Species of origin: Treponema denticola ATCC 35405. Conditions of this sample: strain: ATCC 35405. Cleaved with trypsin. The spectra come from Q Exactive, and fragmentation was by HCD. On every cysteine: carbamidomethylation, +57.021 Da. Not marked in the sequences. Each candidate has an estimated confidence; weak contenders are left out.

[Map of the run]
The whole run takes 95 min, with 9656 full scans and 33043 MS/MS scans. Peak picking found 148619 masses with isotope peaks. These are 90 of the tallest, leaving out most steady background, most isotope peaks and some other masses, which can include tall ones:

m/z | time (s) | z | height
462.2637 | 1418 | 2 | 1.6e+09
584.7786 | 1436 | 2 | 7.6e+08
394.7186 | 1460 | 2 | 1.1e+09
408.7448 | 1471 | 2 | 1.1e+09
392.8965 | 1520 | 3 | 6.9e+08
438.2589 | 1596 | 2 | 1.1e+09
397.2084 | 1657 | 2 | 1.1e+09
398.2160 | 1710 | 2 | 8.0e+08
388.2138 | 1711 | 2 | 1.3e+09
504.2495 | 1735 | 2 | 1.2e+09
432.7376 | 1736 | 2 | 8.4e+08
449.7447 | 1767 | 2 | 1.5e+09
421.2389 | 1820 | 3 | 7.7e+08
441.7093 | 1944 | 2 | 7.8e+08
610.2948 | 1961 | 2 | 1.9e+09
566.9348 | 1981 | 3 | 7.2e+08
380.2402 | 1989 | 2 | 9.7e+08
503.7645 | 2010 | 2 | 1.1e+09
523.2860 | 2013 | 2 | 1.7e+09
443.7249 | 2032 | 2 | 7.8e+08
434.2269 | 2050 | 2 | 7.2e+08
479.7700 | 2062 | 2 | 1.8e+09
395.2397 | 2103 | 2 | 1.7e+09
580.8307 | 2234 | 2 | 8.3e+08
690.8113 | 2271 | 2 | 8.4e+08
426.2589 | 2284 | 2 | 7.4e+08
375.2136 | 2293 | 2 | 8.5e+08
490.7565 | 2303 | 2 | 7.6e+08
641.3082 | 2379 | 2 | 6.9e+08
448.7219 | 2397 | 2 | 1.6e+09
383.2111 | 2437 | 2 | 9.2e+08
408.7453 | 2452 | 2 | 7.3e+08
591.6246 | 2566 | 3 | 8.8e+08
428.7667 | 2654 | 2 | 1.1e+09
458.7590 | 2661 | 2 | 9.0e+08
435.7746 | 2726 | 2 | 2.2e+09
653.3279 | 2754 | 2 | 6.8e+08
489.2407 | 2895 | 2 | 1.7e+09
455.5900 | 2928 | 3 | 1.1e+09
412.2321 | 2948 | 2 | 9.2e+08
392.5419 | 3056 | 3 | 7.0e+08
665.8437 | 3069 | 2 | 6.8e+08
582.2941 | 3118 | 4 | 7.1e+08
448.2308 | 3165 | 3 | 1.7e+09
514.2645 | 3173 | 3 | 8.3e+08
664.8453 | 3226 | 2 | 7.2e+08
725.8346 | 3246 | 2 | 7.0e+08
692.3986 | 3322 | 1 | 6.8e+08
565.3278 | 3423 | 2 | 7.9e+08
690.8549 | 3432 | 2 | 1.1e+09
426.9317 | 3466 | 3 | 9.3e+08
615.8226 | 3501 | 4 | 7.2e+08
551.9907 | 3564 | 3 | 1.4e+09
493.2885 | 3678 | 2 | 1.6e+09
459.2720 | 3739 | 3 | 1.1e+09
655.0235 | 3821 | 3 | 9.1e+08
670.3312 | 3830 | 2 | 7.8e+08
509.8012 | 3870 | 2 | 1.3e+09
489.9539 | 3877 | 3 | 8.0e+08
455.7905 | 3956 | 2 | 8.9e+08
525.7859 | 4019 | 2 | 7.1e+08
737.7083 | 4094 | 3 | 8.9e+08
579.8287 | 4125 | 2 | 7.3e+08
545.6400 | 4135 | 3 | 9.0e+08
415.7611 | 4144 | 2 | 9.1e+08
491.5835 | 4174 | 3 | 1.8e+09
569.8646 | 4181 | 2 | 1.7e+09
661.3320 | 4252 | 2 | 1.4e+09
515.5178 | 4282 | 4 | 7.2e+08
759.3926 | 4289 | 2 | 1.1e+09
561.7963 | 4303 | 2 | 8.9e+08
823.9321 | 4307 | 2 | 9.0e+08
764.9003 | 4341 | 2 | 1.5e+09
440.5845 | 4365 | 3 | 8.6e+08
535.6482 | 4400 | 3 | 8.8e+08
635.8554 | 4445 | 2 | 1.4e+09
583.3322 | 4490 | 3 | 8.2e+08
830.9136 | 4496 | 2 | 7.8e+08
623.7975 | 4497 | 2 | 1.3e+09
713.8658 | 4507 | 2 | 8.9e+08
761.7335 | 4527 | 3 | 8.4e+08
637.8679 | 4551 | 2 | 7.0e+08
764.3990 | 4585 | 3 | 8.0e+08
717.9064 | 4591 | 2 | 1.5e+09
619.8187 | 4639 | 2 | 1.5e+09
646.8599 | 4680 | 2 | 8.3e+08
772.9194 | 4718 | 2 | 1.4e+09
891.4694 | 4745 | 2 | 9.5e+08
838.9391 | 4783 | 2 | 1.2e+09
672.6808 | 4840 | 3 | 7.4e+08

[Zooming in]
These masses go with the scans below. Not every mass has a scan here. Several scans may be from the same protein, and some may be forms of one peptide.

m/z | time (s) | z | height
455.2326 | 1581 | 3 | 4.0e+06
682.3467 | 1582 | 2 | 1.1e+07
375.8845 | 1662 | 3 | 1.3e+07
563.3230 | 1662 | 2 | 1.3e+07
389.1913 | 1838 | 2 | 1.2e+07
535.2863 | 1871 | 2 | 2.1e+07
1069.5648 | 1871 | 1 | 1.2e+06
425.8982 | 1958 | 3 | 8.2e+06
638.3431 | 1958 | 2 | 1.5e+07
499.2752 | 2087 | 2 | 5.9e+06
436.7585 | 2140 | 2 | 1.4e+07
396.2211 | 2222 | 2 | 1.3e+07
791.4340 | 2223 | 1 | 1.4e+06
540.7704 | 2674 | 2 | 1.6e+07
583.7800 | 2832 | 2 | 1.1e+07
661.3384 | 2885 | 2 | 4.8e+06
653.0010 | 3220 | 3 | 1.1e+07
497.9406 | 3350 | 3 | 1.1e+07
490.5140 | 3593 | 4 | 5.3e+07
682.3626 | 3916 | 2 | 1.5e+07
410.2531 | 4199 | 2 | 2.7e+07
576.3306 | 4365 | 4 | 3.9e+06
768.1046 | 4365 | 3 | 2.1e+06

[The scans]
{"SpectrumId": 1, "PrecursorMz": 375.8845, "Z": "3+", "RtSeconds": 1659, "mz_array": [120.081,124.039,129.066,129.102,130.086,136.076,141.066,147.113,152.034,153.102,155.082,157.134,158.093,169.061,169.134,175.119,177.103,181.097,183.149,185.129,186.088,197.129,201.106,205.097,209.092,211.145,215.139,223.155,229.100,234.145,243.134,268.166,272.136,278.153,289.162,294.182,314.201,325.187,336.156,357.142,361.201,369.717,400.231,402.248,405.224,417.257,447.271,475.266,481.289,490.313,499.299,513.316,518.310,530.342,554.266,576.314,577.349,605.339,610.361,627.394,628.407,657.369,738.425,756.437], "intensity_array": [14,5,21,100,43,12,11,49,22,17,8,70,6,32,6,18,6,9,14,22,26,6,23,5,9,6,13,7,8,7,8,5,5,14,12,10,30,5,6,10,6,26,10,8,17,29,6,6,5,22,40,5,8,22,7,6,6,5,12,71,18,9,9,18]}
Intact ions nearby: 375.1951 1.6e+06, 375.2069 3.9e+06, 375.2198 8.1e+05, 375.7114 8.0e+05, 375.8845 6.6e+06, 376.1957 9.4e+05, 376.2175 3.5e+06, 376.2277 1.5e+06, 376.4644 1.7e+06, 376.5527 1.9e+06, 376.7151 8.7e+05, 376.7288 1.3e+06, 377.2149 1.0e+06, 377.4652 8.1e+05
Annotation:
147.11: y1 +K
417.26: y3 +NR
530.34: y4 +L
627.39: y5 +P
314.20: y5^2+
756.44: y6 +E
186.09: b2 +GQ
129.10: y1-18
130.09: y1-17
400.23: y3-17
513.32: y4-17
738.43: y6-18
369.72: y6-18^2+
169.06: b2-17
158.09: a2
325.19: internal-PLN
481.29: internal-PLNR
Proposed peptides:
  GQAIEPLNRK (prob. 99%)

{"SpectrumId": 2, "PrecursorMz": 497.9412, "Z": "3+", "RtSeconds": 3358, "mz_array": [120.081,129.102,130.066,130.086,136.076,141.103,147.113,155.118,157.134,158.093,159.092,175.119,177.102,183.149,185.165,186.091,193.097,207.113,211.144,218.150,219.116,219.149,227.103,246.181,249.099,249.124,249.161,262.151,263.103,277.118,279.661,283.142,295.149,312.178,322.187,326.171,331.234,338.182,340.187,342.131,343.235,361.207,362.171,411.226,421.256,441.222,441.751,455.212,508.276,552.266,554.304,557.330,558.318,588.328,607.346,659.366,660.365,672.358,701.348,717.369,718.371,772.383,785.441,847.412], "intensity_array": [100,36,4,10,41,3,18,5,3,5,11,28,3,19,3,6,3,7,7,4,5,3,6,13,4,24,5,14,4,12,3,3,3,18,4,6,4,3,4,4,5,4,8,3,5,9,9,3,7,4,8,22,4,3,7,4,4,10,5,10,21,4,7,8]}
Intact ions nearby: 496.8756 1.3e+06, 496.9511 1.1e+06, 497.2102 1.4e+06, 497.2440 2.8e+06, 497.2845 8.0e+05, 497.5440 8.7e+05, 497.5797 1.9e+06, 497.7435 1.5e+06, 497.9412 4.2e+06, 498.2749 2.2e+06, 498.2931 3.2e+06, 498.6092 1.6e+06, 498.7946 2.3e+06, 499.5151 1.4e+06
Annotation:
147.11: y1 +K
246.18: y2 +V
361.21: y3 +D
508.28: y4 +F
607.35: y5 +V
701.35: b7
772.38: b8 +A
129.10: y1-18
130.09: y1-17
211.14: b2-17
141.10: b3-18^2+
411.23: b4-17
362.17: internal-VFD
120.08: immonium F
Proposed peptides:
  KVAEGSEALVFDVK (prob. 99%)

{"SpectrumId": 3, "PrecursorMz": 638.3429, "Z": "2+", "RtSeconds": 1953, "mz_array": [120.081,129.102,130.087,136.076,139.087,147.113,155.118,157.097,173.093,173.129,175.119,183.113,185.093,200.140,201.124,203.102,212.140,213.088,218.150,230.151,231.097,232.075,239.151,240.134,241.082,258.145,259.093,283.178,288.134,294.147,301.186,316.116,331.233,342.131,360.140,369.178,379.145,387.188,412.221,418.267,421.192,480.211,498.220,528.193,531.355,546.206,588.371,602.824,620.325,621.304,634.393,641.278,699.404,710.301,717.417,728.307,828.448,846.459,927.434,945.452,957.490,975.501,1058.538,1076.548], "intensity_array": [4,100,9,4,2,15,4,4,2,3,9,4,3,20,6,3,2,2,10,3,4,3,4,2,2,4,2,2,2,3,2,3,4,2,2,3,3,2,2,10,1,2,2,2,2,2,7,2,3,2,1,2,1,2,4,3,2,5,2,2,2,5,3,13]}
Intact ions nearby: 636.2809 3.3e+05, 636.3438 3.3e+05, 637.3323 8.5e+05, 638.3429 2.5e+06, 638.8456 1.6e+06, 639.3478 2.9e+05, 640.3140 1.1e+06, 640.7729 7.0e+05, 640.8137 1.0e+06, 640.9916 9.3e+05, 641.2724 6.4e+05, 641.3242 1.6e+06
Annotation:
147.11: y1 +K
218.15: y2 +A
331.23: y3 +L
418.27: y4 +S
531.36: y5 +L
588.37: y6 +G
717.42: y7 +E
846.46: y8 +E
975.50: y9 +E
1076.55: y10 +T
602.82: y11^2+ +K
200.14: b2 +AK
301.19: b3 +T
945.45: b9
1058.54: b10 +L
129.10: y1-18
130.09: y1-17
201.12: y2-17
699.40: y7-18
828.45: y8-18
957.49: y9-18
183.11: b2-17
283.18: b3-18
412.22: b4-18
728.31: b7-17
240.13: internal-GLS-18
258.15: internal-GLS
316.12: internal-EEG
342.13: internal-TEE-18
360.14: internal-TEE
387.19: internal-EGLS
Proposed peptides:
  AKTEEEGLSLAK (prob. 99%)

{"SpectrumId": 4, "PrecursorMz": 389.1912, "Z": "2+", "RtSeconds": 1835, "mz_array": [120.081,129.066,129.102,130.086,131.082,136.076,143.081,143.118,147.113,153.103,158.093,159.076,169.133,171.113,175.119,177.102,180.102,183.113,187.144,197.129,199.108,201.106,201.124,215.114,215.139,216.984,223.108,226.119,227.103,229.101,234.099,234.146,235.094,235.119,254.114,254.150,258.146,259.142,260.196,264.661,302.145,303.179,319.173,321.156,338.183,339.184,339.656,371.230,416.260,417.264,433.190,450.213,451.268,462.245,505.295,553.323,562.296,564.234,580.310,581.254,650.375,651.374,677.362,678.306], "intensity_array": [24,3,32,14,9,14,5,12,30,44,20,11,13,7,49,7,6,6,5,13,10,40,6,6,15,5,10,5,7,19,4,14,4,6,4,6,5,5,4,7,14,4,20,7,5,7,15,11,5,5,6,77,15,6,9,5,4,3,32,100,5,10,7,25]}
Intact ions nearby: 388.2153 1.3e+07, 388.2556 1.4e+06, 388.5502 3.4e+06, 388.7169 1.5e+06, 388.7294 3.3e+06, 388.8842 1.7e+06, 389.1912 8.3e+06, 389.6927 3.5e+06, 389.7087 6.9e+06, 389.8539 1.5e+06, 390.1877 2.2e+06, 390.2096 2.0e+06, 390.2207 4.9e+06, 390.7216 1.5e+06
Annotation:
175.12: y1 +R
319.17: y3 +SG
450.21: y4 +M
581.25: y5 +M
678.31: y6 +P
339.66: y6^2+
197.13: b2 +VP
158.09: y1-17
215.11: y2-17
302.15: y3-17
433.19: y4-17
169.13: a2
201.11: internal-PM-28
229.10: internal-PM
Proposed peptides:
  VPMMSGR (prob. 99%)

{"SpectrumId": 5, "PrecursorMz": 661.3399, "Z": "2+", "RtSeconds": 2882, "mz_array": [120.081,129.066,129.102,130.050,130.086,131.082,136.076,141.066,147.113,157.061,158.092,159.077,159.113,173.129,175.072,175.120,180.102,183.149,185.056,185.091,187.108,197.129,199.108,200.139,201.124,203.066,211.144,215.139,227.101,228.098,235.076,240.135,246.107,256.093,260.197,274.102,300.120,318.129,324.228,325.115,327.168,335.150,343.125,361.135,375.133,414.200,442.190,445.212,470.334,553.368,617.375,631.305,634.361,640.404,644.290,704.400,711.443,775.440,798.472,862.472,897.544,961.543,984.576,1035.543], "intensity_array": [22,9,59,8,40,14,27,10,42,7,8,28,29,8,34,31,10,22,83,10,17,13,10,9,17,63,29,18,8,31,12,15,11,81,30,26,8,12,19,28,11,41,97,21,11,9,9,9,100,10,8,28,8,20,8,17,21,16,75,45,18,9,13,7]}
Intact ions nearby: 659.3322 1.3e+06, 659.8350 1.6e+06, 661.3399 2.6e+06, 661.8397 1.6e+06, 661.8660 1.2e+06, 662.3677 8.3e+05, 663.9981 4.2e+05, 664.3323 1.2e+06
Annotation:
147.11: y1 +K
260.20: y2 +L
470.33: y4 +PL
617.38: y5 +M[Oxidation]
704.40: y6 +S
775.44: y7 +A
862.47: y8 +S
961.54: y9 +V
203.07: b2 +DS
274.10: b3 +A
361.14: b4 +S
129.10: y1-18
130.09: y1-17
553.37: y5-64
640.40: y6-64
711.44: y7-64
798.47: y8-64
897.54: y9-64
984.58: y10-64
185.06: b2-18
256.09: b3-18
343.13: b4-18
442.19: b5-18
175.07: a2
246.11: a3
131.08: internal-SA-28
141.07: internal-SA-18
159.08: internal-SA
159.11: internal-SV-28
183.15: internal-PL-28
187.11: internal-SV
211.14: internal-PL
235.08: internal-SM[Oxidation]
324.23: internal-PLL
445.21: internal-SM[Oxidation]PL
Proposed peptides:
  DSASVSASM[Oxidation]PLLK (prob. 99%)

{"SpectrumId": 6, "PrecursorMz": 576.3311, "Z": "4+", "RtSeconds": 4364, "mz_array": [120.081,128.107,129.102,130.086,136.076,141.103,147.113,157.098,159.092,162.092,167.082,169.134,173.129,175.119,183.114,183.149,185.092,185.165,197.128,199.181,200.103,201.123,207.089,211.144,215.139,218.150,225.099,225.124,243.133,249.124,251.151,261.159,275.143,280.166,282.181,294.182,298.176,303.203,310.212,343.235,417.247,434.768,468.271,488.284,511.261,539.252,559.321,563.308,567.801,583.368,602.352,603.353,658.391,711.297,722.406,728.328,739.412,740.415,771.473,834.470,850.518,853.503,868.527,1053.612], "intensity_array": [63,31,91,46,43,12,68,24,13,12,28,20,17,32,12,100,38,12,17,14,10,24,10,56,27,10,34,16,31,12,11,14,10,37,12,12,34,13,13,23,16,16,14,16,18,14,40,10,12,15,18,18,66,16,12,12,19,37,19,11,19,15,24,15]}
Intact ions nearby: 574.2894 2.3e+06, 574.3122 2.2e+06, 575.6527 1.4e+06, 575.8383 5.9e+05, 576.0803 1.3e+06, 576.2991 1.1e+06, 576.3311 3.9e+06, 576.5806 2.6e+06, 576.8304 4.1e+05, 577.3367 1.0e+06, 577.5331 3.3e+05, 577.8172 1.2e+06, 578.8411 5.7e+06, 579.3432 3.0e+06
Annotation:
147.11: y1 +K
303.20: y3 +GV
417.25: y4 +N
488.28: y5 +A
559.32: y6 +A
280.17: y6^2+
658.39: y7 +V
771.47: y8 +I
868.53: y9 +P
434.77: y9^2+
225.10: b2 +HS
129.10: y1-18
130.09: y1-17
207.09: b2-18
511.26: b11-18^2+
567.80: b12-18^2+
282.18: internal-PLA
298.18: internal-SLP
310.21: internal-PIV
Proposed peptides:
  HSTGGVGDKLSLPLAPIVAANGVK via the M+1 peak (prob. 99%)

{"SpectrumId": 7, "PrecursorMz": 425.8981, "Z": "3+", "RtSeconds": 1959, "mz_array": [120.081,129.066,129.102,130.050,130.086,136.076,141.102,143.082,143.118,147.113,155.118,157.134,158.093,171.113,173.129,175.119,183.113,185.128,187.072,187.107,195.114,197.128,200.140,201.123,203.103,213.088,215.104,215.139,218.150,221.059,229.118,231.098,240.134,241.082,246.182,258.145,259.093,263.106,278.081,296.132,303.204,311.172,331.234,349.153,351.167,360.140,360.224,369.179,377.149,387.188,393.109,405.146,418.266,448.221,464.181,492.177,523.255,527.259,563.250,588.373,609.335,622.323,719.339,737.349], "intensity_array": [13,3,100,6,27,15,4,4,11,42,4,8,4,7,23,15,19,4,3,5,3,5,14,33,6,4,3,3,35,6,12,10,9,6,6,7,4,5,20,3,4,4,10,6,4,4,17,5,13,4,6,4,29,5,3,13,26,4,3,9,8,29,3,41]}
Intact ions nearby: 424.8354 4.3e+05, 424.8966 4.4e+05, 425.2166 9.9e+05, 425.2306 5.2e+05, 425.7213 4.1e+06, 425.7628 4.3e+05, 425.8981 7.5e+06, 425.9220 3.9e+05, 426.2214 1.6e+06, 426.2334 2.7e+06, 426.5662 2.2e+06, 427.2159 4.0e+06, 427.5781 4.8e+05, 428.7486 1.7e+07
The same neutral mass as scan 3, in a different charge state and at about the same time. Shared peaks include that scan's b2, y1, y2, y3, y4 and y6.
Annotation:
147.11: y1 +K
218.15: y2 +A
331.23: y3 +L
418.27: y4 +S
588.37: y6 +GL
200.14: b2 +AK
129.10: y1-18
130.09: y1-17
201.12: y2-17
183.11: b2-17
240.13: internal-GLS-18
258.15: internal-GLS
360.14: internal-TEE
387.19: internal-EGLS
Proposed peptides:
  AKTEEEGLSLAK (prob. 99%)

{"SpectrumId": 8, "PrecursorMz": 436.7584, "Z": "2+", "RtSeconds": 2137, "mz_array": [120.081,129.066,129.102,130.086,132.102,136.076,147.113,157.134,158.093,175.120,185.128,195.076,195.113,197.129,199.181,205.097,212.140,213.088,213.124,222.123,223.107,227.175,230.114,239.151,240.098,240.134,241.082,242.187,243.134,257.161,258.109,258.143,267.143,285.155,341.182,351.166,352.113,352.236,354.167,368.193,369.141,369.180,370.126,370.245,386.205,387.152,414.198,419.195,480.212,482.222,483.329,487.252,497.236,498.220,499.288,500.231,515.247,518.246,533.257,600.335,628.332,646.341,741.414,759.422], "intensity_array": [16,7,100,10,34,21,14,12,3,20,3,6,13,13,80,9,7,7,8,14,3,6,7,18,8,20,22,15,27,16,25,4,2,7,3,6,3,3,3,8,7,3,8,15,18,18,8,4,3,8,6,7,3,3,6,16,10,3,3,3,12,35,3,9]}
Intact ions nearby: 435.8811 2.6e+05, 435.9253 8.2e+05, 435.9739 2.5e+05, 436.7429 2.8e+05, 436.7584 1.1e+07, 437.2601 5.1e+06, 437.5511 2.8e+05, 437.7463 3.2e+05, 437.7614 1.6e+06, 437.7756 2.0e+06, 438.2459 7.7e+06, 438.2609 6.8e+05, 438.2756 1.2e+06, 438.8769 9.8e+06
Annotation:
132.10: y1 +L
518.25: y4 +QEE
646.34: y5 +K
759.42: y6 +I
227.18: b2 +II
483.33: b4 +KQ
741.41: b6 +EE
243.13: y2-18
500.23: y4-18
628.33: y5-18
199.18: a2
368.19: internal-KQE-18
369.14: internal-QEE-18
370.25: internal-IKQ
386.21: internal-KQE
387.15: internal-QEE
499.29: internal-IKQE
515.25: internal-KQEE
Proposed peptides:
  IIKQEEL (prob. 85%)

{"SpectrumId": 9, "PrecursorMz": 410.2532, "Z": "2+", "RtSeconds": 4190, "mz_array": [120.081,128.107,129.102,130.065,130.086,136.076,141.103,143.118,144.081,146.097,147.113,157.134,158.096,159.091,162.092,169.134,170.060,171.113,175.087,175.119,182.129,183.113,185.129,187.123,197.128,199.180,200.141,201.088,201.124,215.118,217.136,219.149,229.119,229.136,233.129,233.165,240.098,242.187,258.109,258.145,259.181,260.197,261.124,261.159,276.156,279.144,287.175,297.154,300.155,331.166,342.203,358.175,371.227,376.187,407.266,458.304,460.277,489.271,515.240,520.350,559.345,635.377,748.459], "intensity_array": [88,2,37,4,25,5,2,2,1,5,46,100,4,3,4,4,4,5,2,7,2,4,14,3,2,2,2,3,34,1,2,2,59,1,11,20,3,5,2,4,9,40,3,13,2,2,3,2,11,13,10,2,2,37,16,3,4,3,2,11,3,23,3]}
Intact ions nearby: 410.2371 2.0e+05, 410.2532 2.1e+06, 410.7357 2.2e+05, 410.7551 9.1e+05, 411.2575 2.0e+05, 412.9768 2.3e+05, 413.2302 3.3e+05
Annotation:
147.11: y1 +K
260.20: y2 +I
407.27: y3 +F
520.35: y4 +L
635.38: y5 +D
748.46: y6 +L
185.13: b2 +AL
300.16: b3 +D
129.10: y1-18
130.09: y1-17
242.19: y2-18
157.13: a2
201.12: internal-LD-28
229.12: internal-LD
233.17: internal-LF-28
261.16: internal-LF
342.20: internal-LDL
376.19: internal-DLF
489.27: internal-LDLF
120.08: immonium F
Proposed peptides:
  ALDLFIK (prob. 99%)

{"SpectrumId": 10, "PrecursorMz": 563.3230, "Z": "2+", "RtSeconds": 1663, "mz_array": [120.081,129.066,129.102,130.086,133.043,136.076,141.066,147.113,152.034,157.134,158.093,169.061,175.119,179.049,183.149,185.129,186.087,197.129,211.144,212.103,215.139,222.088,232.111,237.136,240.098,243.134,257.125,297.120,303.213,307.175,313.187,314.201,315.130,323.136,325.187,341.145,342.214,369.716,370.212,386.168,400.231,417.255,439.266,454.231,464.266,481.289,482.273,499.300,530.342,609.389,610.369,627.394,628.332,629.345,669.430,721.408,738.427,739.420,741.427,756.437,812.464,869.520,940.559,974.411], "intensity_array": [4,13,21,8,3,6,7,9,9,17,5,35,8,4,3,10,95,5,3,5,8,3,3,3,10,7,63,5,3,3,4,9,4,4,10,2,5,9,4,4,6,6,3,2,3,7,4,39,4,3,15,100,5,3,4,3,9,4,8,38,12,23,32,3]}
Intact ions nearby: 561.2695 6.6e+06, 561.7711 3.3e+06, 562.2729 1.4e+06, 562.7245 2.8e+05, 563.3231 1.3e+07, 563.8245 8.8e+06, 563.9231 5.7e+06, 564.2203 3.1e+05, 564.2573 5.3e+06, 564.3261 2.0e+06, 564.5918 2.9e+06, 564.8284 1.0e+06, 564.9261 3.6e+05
The same neutral mass as scan 1, at another charge and at about the same time. Recurring here: scan 1's b2, y1, y3, y4, y5, y5^2+ and y6.
Annotation:
147.11: y1 +K
303.21: y2 +R
417.26: y3 +N
530.34: y4 +L
627.39: y5 +P
314.20: y5^2+
756.44: y6 +E
869.52: y7 +I
940.56: y8 +A
186.09: b2 +GQ
257.13: b3 +A
370.21: b4 +I
129.10: y1-18
130.09: y1-17
400.23: y3-17
610.37: y5-17
738.43: y6-18
369.72: y6-18^2+
169.06: b2-17
240.10: b3-17
158.09: a2
342.21: a4
157.13: internal-AI-28
183.15: internal-PL-28
185.13: internal-AI
211.14: internal-PL
215.14: internal-IE-28
243.13: internal-IE
313.19: internal-QAI
325.19: internal-PLN
454.23: internal-EPLN
481.29: internal-PLNR
Proposed peptides:
  GQAIEPLNRK (prob. 99%)

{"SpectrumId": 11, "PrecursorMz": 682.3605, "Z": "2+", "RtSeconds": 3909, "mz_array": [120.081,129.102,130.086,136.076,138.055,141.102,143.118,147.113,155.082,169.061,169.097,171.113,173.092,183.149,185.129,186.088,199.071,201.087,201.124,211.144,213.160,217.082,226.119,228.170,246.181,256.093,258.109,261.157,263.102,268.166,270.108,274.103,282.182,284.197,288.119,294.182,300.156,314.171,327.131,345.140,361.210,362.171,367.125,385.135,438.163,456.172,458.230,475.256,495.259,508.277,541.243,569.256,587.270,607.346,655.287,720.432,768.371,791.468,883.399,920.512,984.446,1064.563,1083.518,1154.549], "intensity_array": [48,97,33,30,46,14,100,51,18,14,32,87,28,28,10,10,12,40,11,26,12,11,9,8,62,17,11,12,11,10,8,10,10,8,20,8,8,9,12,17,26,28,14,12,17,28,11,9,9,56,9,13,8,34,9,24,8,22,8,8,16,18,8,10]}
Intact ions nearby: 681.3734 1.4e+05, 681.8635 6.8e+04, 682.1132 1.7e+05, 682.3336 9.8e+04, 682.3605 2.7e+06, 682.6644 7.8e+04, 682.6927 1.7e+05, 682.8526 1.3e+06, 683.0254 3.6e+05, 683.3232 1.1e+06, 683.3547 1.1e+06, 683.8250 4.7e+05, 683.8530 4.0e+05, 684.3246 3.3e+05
Relative to scan 2, this peptide measures about 128.10 Da lighter. Shared peaks include scan 2's y1, y2, y3, y4 and y5.
Annotation:
147.11: y1 +K
246.18: y2 +V
361.21: y3 +D
508.28: y4 +F
607.35: y5 +V
720.43: y6 +L
791.47: y7 +A
920.51: y8 +E
1064.56: y10 +GS
171.11: b2 +VA
300.16: b3 +E
129.10: y1-18
130.09: y1-17
228.17: y2-18
143.12: a2
173.09: internal-AE-28
185.13: internal-AL
199.07: internal-SE-18
201.09: internal-AE
213.16: internal-LV
217.08: internal-SE
256.09: internal-EGS-18
258.11: internal-AEG
263.10: internal-FD
270.11: internal-SEA-18
274.10: internal-EGS
284.20: internal-ALV
288.12: internal-SEA
314.17: internal-EAL
345.14: internal-AEGS
362.17: internal-VFD
475.26: internal-LVFD
120.08: immonium F
Proposed peptides:
  VAEGSEALVFDVK (prob. 99%)
Likely co-fragmented peptide: LPAVTDINSCFK (2+, m/z 682.85): b2 211.14, b3 282.18, y2 294.18, y4 541.24, y5 655.29, y6 768.37, y7 883.40, y8 984.45, y9 1083.52, y10 1154.55

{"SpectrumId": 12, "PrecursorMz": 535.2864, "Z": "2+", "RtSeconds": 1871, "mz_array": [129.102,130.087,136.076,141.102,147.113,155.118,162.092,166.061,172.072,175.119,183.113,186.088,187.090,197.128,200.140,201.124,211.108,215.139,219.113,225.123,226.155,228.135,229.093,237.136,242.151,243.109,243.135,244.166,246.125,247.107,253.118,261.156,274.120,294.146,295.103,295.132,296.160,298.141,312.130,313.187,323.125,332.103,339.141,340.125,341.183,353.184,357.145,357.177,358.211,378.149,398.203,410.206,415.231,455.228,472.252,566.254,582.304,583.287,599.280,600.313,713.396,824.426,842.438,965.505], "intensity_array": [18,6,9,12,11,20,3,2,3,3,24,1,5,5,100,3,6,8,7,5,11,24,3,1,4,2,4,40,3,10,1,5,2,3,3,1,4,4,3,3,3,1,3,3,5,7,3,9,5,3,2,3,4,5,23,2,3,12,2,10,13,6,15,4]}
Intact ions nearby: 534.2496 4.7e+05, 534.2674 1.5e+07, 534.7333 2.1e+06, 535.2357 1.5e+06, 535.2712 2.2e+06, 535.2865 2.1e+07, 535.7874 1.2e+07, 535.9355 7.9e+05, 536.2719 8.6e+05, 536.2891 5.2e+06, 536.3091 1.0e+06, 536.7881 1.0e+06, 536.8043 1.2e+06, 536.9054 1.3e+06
Annotation:
147.11: y1 +K
244.17: y2 +P
358.21: y3 +N
415.23: y4 +G
472.25: y5 +G
600.31: y6 +Q
713.40: y7 +L
842.44: y8 +E
228.14: b2 +NI
357.18: b3 +E
129.10: y1-18
130.09: y1-17
226.16: y2-18
341.18: y3-17
398.20: y4-17
455.23: y5-17
583.29: y6-17
824.43: y8-18
211.11: b2-17
200.14: a2
172.07: internal-GN
186.09: internal-QG
215.14: internal-IE-28
225.12: internal-IE-18
229.09: internal-GGN
242.15: internal-LQ
243.11: internal-QGG
243.14: internal-IE
Proposed peptides:
  NIELQGGNPK (prob. 99%)

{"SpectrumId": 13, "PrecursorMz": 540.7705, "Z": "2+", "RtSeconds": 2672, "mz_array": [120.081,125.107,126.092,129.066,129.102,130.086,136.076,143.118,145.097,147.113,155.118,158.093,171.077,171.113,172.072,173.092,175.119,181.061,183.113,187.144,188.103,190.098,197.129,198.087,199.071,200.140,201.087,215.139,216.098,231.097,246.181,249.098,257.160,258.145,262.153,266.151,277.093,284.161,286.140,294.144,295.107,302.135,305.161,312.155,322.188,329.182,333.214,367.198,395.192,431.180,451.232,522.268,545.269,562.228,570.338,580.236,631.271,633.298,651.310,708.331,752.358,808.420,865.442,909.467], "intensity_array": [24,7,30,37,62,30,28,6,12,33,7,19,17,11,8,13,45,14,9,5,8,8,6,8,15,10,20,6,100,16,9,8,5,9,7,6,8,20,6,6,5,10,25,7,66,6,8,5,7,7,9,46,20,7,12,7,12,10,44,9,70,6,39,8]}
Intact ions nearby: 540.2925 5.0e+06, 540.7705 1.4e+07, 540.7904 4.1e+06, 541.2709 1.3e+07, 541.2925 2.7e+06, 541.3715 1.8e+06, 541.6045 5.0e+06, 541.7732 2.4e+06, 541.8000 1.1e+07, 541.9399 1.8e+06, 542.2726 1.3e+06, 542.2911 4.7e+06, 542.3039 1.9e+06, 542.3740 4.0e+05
Annotation:
175.12: y1 +R
322.19: y2 +F
451.23: y3 +E
522.27: y4 +A
651.31: y5 +E
752.36: y6 +T
865.44: y7 +L
216.10: b2 +TN
329.18: b3 +L
158.09: y1-17
305.16: y2-17
633.30: y5-18
198.09: b2-18
199.07: b2-17
312.16: b3-17
188.10: a2
173.09: internal-EA-28
187.14: internal-LT-28
197.13: internal-LT-18
201.09: internal-EA
215.14: internal-LT
231.10: internal-TE
302.14: internal-TEA
431.18: internal-TEAE
120.08: immonium F
Proposed peptides:
  TNLTEAEFR (prob. 99%)

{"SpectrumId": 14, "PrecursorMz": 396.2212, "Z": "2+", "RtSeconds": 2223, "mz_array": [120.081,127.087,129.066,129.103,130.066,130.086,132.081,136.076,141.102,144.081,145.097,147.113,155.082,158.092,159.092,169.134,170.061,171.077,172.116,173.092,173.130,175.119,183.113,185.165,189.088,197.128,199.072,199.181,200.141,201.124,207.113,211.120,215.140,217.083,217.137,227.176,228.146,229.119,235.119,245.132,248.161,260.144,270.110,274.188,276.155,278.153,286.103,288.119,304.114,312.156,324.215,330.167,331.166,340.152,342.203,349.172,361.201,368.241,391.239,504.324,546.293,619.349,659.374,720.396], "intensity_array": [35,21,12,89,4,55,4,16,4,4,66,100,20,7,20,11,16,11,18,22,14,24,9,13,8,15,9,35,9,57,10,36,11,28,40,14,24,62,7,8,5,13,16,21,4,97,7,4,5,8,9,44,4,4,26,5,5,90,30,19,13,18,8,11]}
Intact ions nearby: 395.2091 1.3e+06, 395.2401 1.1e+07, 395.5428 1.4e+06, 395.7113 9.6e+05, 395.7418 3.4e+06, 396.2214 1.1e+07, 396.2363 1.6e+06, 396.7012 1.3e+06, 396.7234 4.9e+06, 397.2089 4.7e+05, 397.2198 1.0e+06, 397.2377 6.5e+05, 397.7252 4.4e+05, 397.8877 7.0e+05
Annotation:
147.11: y1 +K
278.15: y2 +M
391.24: y3 +I
504.32: y4 +I
619.35: y5 +D
720.40: y6 +T
173.09: b2 +AT
288.12: b3 +D
129.10: y1-18
130.09: y1-17
260.14: y2-18
155.08: b2-18
270.11: b3-18
145.10: a2
312.16: internal-TDI-18
330.17: internal-TDI
342.20: internal-DII
Proposed peptides:
  ATDIIMK (prob. 99%)

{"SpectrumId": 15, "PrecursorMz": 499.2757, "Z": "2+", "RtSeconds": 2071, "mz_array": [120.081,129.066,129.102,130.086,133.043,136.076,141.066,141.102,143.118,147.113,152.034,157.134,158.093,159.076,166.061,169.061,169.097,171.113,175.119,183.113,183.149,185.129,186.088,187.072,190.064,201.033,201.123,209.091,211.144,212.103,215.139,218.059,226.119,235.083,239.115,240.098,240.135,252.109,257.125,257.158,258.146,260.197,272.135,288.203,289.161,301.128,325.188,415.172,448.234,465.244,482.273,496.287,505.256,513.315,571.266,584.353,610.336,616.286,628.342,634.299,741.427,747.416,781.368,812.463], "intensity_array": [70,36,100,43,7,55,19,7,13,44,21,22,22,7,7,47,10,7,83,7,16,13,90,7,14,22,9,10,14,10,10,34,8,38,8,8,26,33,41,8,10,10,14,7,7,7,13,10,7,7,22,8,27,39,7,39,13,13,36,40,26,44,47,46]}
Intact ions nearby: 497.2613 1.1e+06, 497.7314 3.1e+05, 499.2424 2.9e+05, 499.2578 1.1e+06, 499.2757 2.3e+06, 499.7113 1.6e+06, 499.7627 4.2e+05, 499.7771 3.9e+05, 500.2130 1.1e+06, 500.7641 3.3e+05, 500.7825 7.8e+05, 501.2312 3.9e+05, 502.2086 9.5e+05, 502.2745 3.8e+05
Relative to scan 10, the neutral mass is about 128.09 Da lighter. Shared peaks include that scan's b2 and b3. Moved by the same mass: that scan's y2 to 175.12 (y1 here), y3 to 289.16 (y2 here), y6 to 628.34 (y5 here), y7 to 741.43 (y6 here), y8 to 812.46 (y7 here).
Annotation:
175.12: y1 +R
289.16: y2 +N
628.34: y5 +EPL
741.43: y6 +I
812.46: y7 +A
186.09: b2 +GQ
257.13: b3 +A
272.14: y2-17
482.27: y4-17
610.34: y5-18
169.06: b2-17
239.12: b3-18
240.10: b3-17
158.09: a2
325.19: internal-PLN
Proposed peptides:
  GQAIEPLNR (prob. 99%)

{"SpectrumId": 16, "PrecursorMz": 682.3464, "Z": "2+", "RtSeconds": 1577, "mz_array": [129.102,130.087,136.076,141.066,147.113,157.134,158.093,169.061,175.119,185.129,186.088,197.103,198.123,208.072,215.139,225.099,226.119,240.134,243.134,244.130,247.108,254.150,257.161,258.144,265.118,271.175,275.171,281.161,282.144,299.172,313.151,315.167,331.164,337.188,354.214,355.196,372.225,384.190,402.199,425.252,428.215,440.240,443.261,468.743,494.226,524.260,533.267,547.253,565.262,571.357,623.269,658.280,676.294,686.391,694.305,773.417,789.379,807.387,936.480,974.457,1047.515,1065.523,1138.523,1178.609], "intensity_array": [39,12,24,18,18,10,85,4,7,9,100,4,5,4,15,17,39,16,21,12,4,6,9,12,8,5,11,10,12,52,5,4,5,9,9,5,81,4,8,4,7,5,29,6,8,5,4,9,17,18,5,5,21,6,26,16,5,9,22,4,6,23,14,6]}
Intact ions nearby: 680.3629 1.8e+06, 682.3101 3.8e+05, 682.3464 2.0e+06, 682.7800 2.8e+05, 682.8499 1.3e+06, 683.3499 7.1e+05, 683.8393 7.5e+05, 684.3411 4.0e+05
Annotation:
147.11: y1 +K
275.17: y2 +Q
372.23: y3 +P
443.26: y4 +A
571.36: y5 +K
686.39: y6 +D
773.42: y7 +S
936.48: y8 +Y
468.74: y8^2+
1065.52: y9 +E
533.27: y9^2+
1178.61: y10 +I
186.09: b2 +NA
299.17: b3 +I
428.22: b4 +E
129.10: y1-18
130.09: y1-17
257.16: y2-18
258.14: y2-17
354.21: y3-18
355.20: y3-17
425.25: y4-18
1047.52: y9-18
524.26: y9-18^2+
169.06: b2-17
281.16: b3-18
282.14: b3-17
974.46: b9-18
158.09: a2
271.18: a3
157.13: internal-AI-28
185.13: internal-AI
198.12: internal-PQ-28
215.14: internal-IE-28
226.12: internal-PQ
243.13: internal-IE
244.13: internal-DK
313.15: internal-SDK-18
315.17: internal-DKA
331.16: internal-SDK
402.20: internal-SDKA
494.23: internal-YSDK
136.08: immonium Y
Proposed peptides:
  NAIEYSDKAPQK (prob. 99%)

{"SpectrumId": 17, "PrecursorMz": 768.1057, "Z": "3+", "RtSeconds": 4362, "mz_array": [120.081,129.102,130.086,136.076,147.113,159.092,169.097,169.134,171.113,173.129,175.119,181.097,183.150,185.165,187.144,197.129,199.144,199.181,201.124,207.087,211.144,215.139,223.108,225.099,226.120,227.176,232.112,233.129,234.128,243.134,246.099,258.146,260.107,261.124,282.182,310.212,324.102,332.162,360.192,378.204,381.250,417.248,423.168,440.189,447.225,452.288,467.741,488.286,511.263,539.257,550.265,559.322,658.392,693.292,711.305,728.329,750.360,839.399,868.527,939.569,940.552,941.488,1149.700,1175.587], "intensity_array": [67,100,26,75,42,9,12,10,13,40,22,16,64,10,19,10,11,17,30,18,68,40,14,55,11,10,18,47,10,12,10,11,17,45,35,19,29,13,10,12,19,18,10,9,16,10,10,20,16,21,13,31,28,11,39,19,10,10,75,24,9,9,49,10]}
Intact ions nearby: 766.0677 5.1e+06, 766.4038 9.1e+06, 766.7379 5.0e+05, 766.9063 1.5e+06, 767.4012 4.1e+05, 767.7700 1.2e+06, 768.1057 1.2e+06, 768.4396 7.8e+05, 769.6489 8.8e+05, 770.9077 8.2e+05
Annotation:
147.11: y1 +K
417.25: y4 +NGV
488.29: y5 +A
559.32: y6 +A
658.39: y7 +V
868.53: y9 +PI
939.57: y10 +A
1149.70: y12 +PL
225.10: b2 +HS
440.19: b5 +TGG
539.26: b6 +V
711.31: b8 +GD
839.40: b9 +K
129.10: y1-18
130.09: y1-17
207.09: b2-18
261.12: b6-18^2+
693.29: b8-18
467.74: b10-18^2+
511.26: b11-18^2+
282.18: internal-PLA
310.21: internal-PIV
381.25: internal-APIV
452.29: internal-PIVAA
Proposed peptides:
  HSTGGVGDKLSLPLAPIVAANGVK via the M+1 peak (prob. 99%)

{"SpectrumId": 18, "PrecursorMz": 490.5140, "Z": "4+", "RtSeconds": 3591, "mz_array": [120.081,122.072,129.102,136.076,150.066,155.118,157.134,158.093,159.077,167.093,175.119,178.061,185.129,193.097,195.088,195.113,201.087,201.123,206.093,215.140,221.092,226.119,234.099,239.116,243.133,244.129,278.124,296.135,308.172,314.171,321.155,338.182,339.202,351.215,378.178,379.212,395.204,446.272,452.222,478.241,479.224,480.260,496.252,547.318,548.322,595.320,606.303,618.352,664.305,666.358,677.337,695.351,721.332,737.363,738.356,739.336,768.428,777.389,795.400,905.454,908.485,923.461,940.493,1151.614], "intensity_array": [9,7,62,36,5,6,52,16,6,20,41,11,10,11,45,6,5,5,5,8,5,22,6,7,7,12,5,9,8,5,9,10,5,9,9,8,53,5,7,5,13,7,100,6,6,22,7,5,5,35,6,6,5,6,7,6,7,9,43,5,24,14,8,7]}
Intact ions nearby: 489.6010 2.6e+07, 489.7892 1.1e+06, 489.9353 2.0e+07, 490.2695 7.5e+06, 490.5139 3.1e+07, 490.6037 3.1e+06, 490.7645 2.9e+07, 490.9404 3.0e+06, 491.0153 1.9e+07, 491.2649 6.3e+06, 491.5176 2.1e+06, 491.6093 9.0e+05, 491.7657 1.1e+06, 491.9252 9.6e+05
Annotation:
175.12: y1 +R
338.18: y2 +Y
395.20: y3 +G
496.25: y4 +T
595.32: y5 +V
666.36: y6 +A
795.40: y7 +E
908.49: y8 +L
1151.61: y10 +DK
185.13: b2 +AL
379.21: b4 +GH
480.26: b5 +T
695.35: b8 +GGT
923.46: b10 +LD
158.09: y1-17
321.16: y2-17
378.18: y3-17
478.24: y4-18
479.22: y4-17
777.39: y7-18
677.34: b8-18
905.45: b10-18
157.13: a2
351.22: a4
159.08: internal-TG
167.09: internal-GH-28
193.10: internal-GY-28
195.09: internal-GH
201.09: internal-EA
201.12: internal-VT
215.14: internal-TL
221.09: internal-GY
239.12: internal-HT
243.13: internal-LE
244.13: internal-DK
278.12: internal-GHT-18
296.14: internal-GHT
308.17: internal-LGH
314.17: internal-LEA
136.08: immonium Y
Proposed peptides:
  ALGHTGGTLDKLEAVTGYR (prob. 99%)

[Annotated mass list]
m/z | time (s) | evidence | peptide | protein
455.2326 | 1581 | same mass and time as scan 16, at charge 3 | NAIEYSDKAPQK | pdp
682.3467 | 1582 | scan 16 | NAIEYSDKAPQK | pdp
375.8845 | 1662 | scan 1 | GQAIEPLNRK | pdp
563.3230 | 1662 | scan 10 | GQAIEPLNRK | pdp
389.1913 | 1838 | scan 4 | VPMMSGR | pdp
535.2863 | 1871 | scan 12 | NIELQGGNPK | pdp
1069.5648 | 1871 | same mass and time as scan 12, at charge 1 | NIELQGGNPK | pdp
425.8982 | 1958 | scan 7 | AKTEEEGLSLAK | pdp
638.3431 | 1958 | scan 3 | AKTEEEGLSLAK | pdp
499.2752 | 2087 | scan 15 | GQAIEPLNR | pdp
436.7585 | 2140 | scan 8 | IIKQEEL | pdp
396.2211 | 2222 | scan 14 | ATDIIMK | pdp
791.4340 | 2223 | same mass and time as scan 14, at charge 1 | ATDIIMK | pdp
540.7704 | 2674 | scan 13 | TNLTEAEFR | pdp
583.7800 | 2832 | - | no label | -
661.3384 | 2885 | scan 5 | DSASVSASM[Oxidation]PLLK | pdp
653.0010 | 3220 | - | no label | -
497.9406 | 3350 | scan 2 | KVAEGSEALVFDVK | pdp
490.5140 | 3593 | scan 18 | ALGHTGGTLDKLEAVTGYR | pdp
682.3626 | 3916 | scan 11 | VAEGSEALVFDVK | pdp
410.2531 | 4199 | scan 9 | ALDLFIK | pdp
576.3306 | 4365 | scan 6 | HSTGGVGDKLSLPLAPIVAANGVK via the M+1 peak | pdp
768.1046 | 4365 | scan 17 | HSTGGVGDKLSLPLAPIVAANGVK via the M+1 peak | pdp

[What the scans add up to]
- Scans 1, 2, 3, 4, 5, 6, 7, 8, 9, 10, 11, 12, 13, 14, 15, 16, 17 and 18: 15 peptides of thymidine phosphorylase (pdp, Q73KM6). These scans cover residues 3-9, 15-24, 87-145, 193-206, 291-302, 310-326, 406-430 and 437-443 of its 443 residues.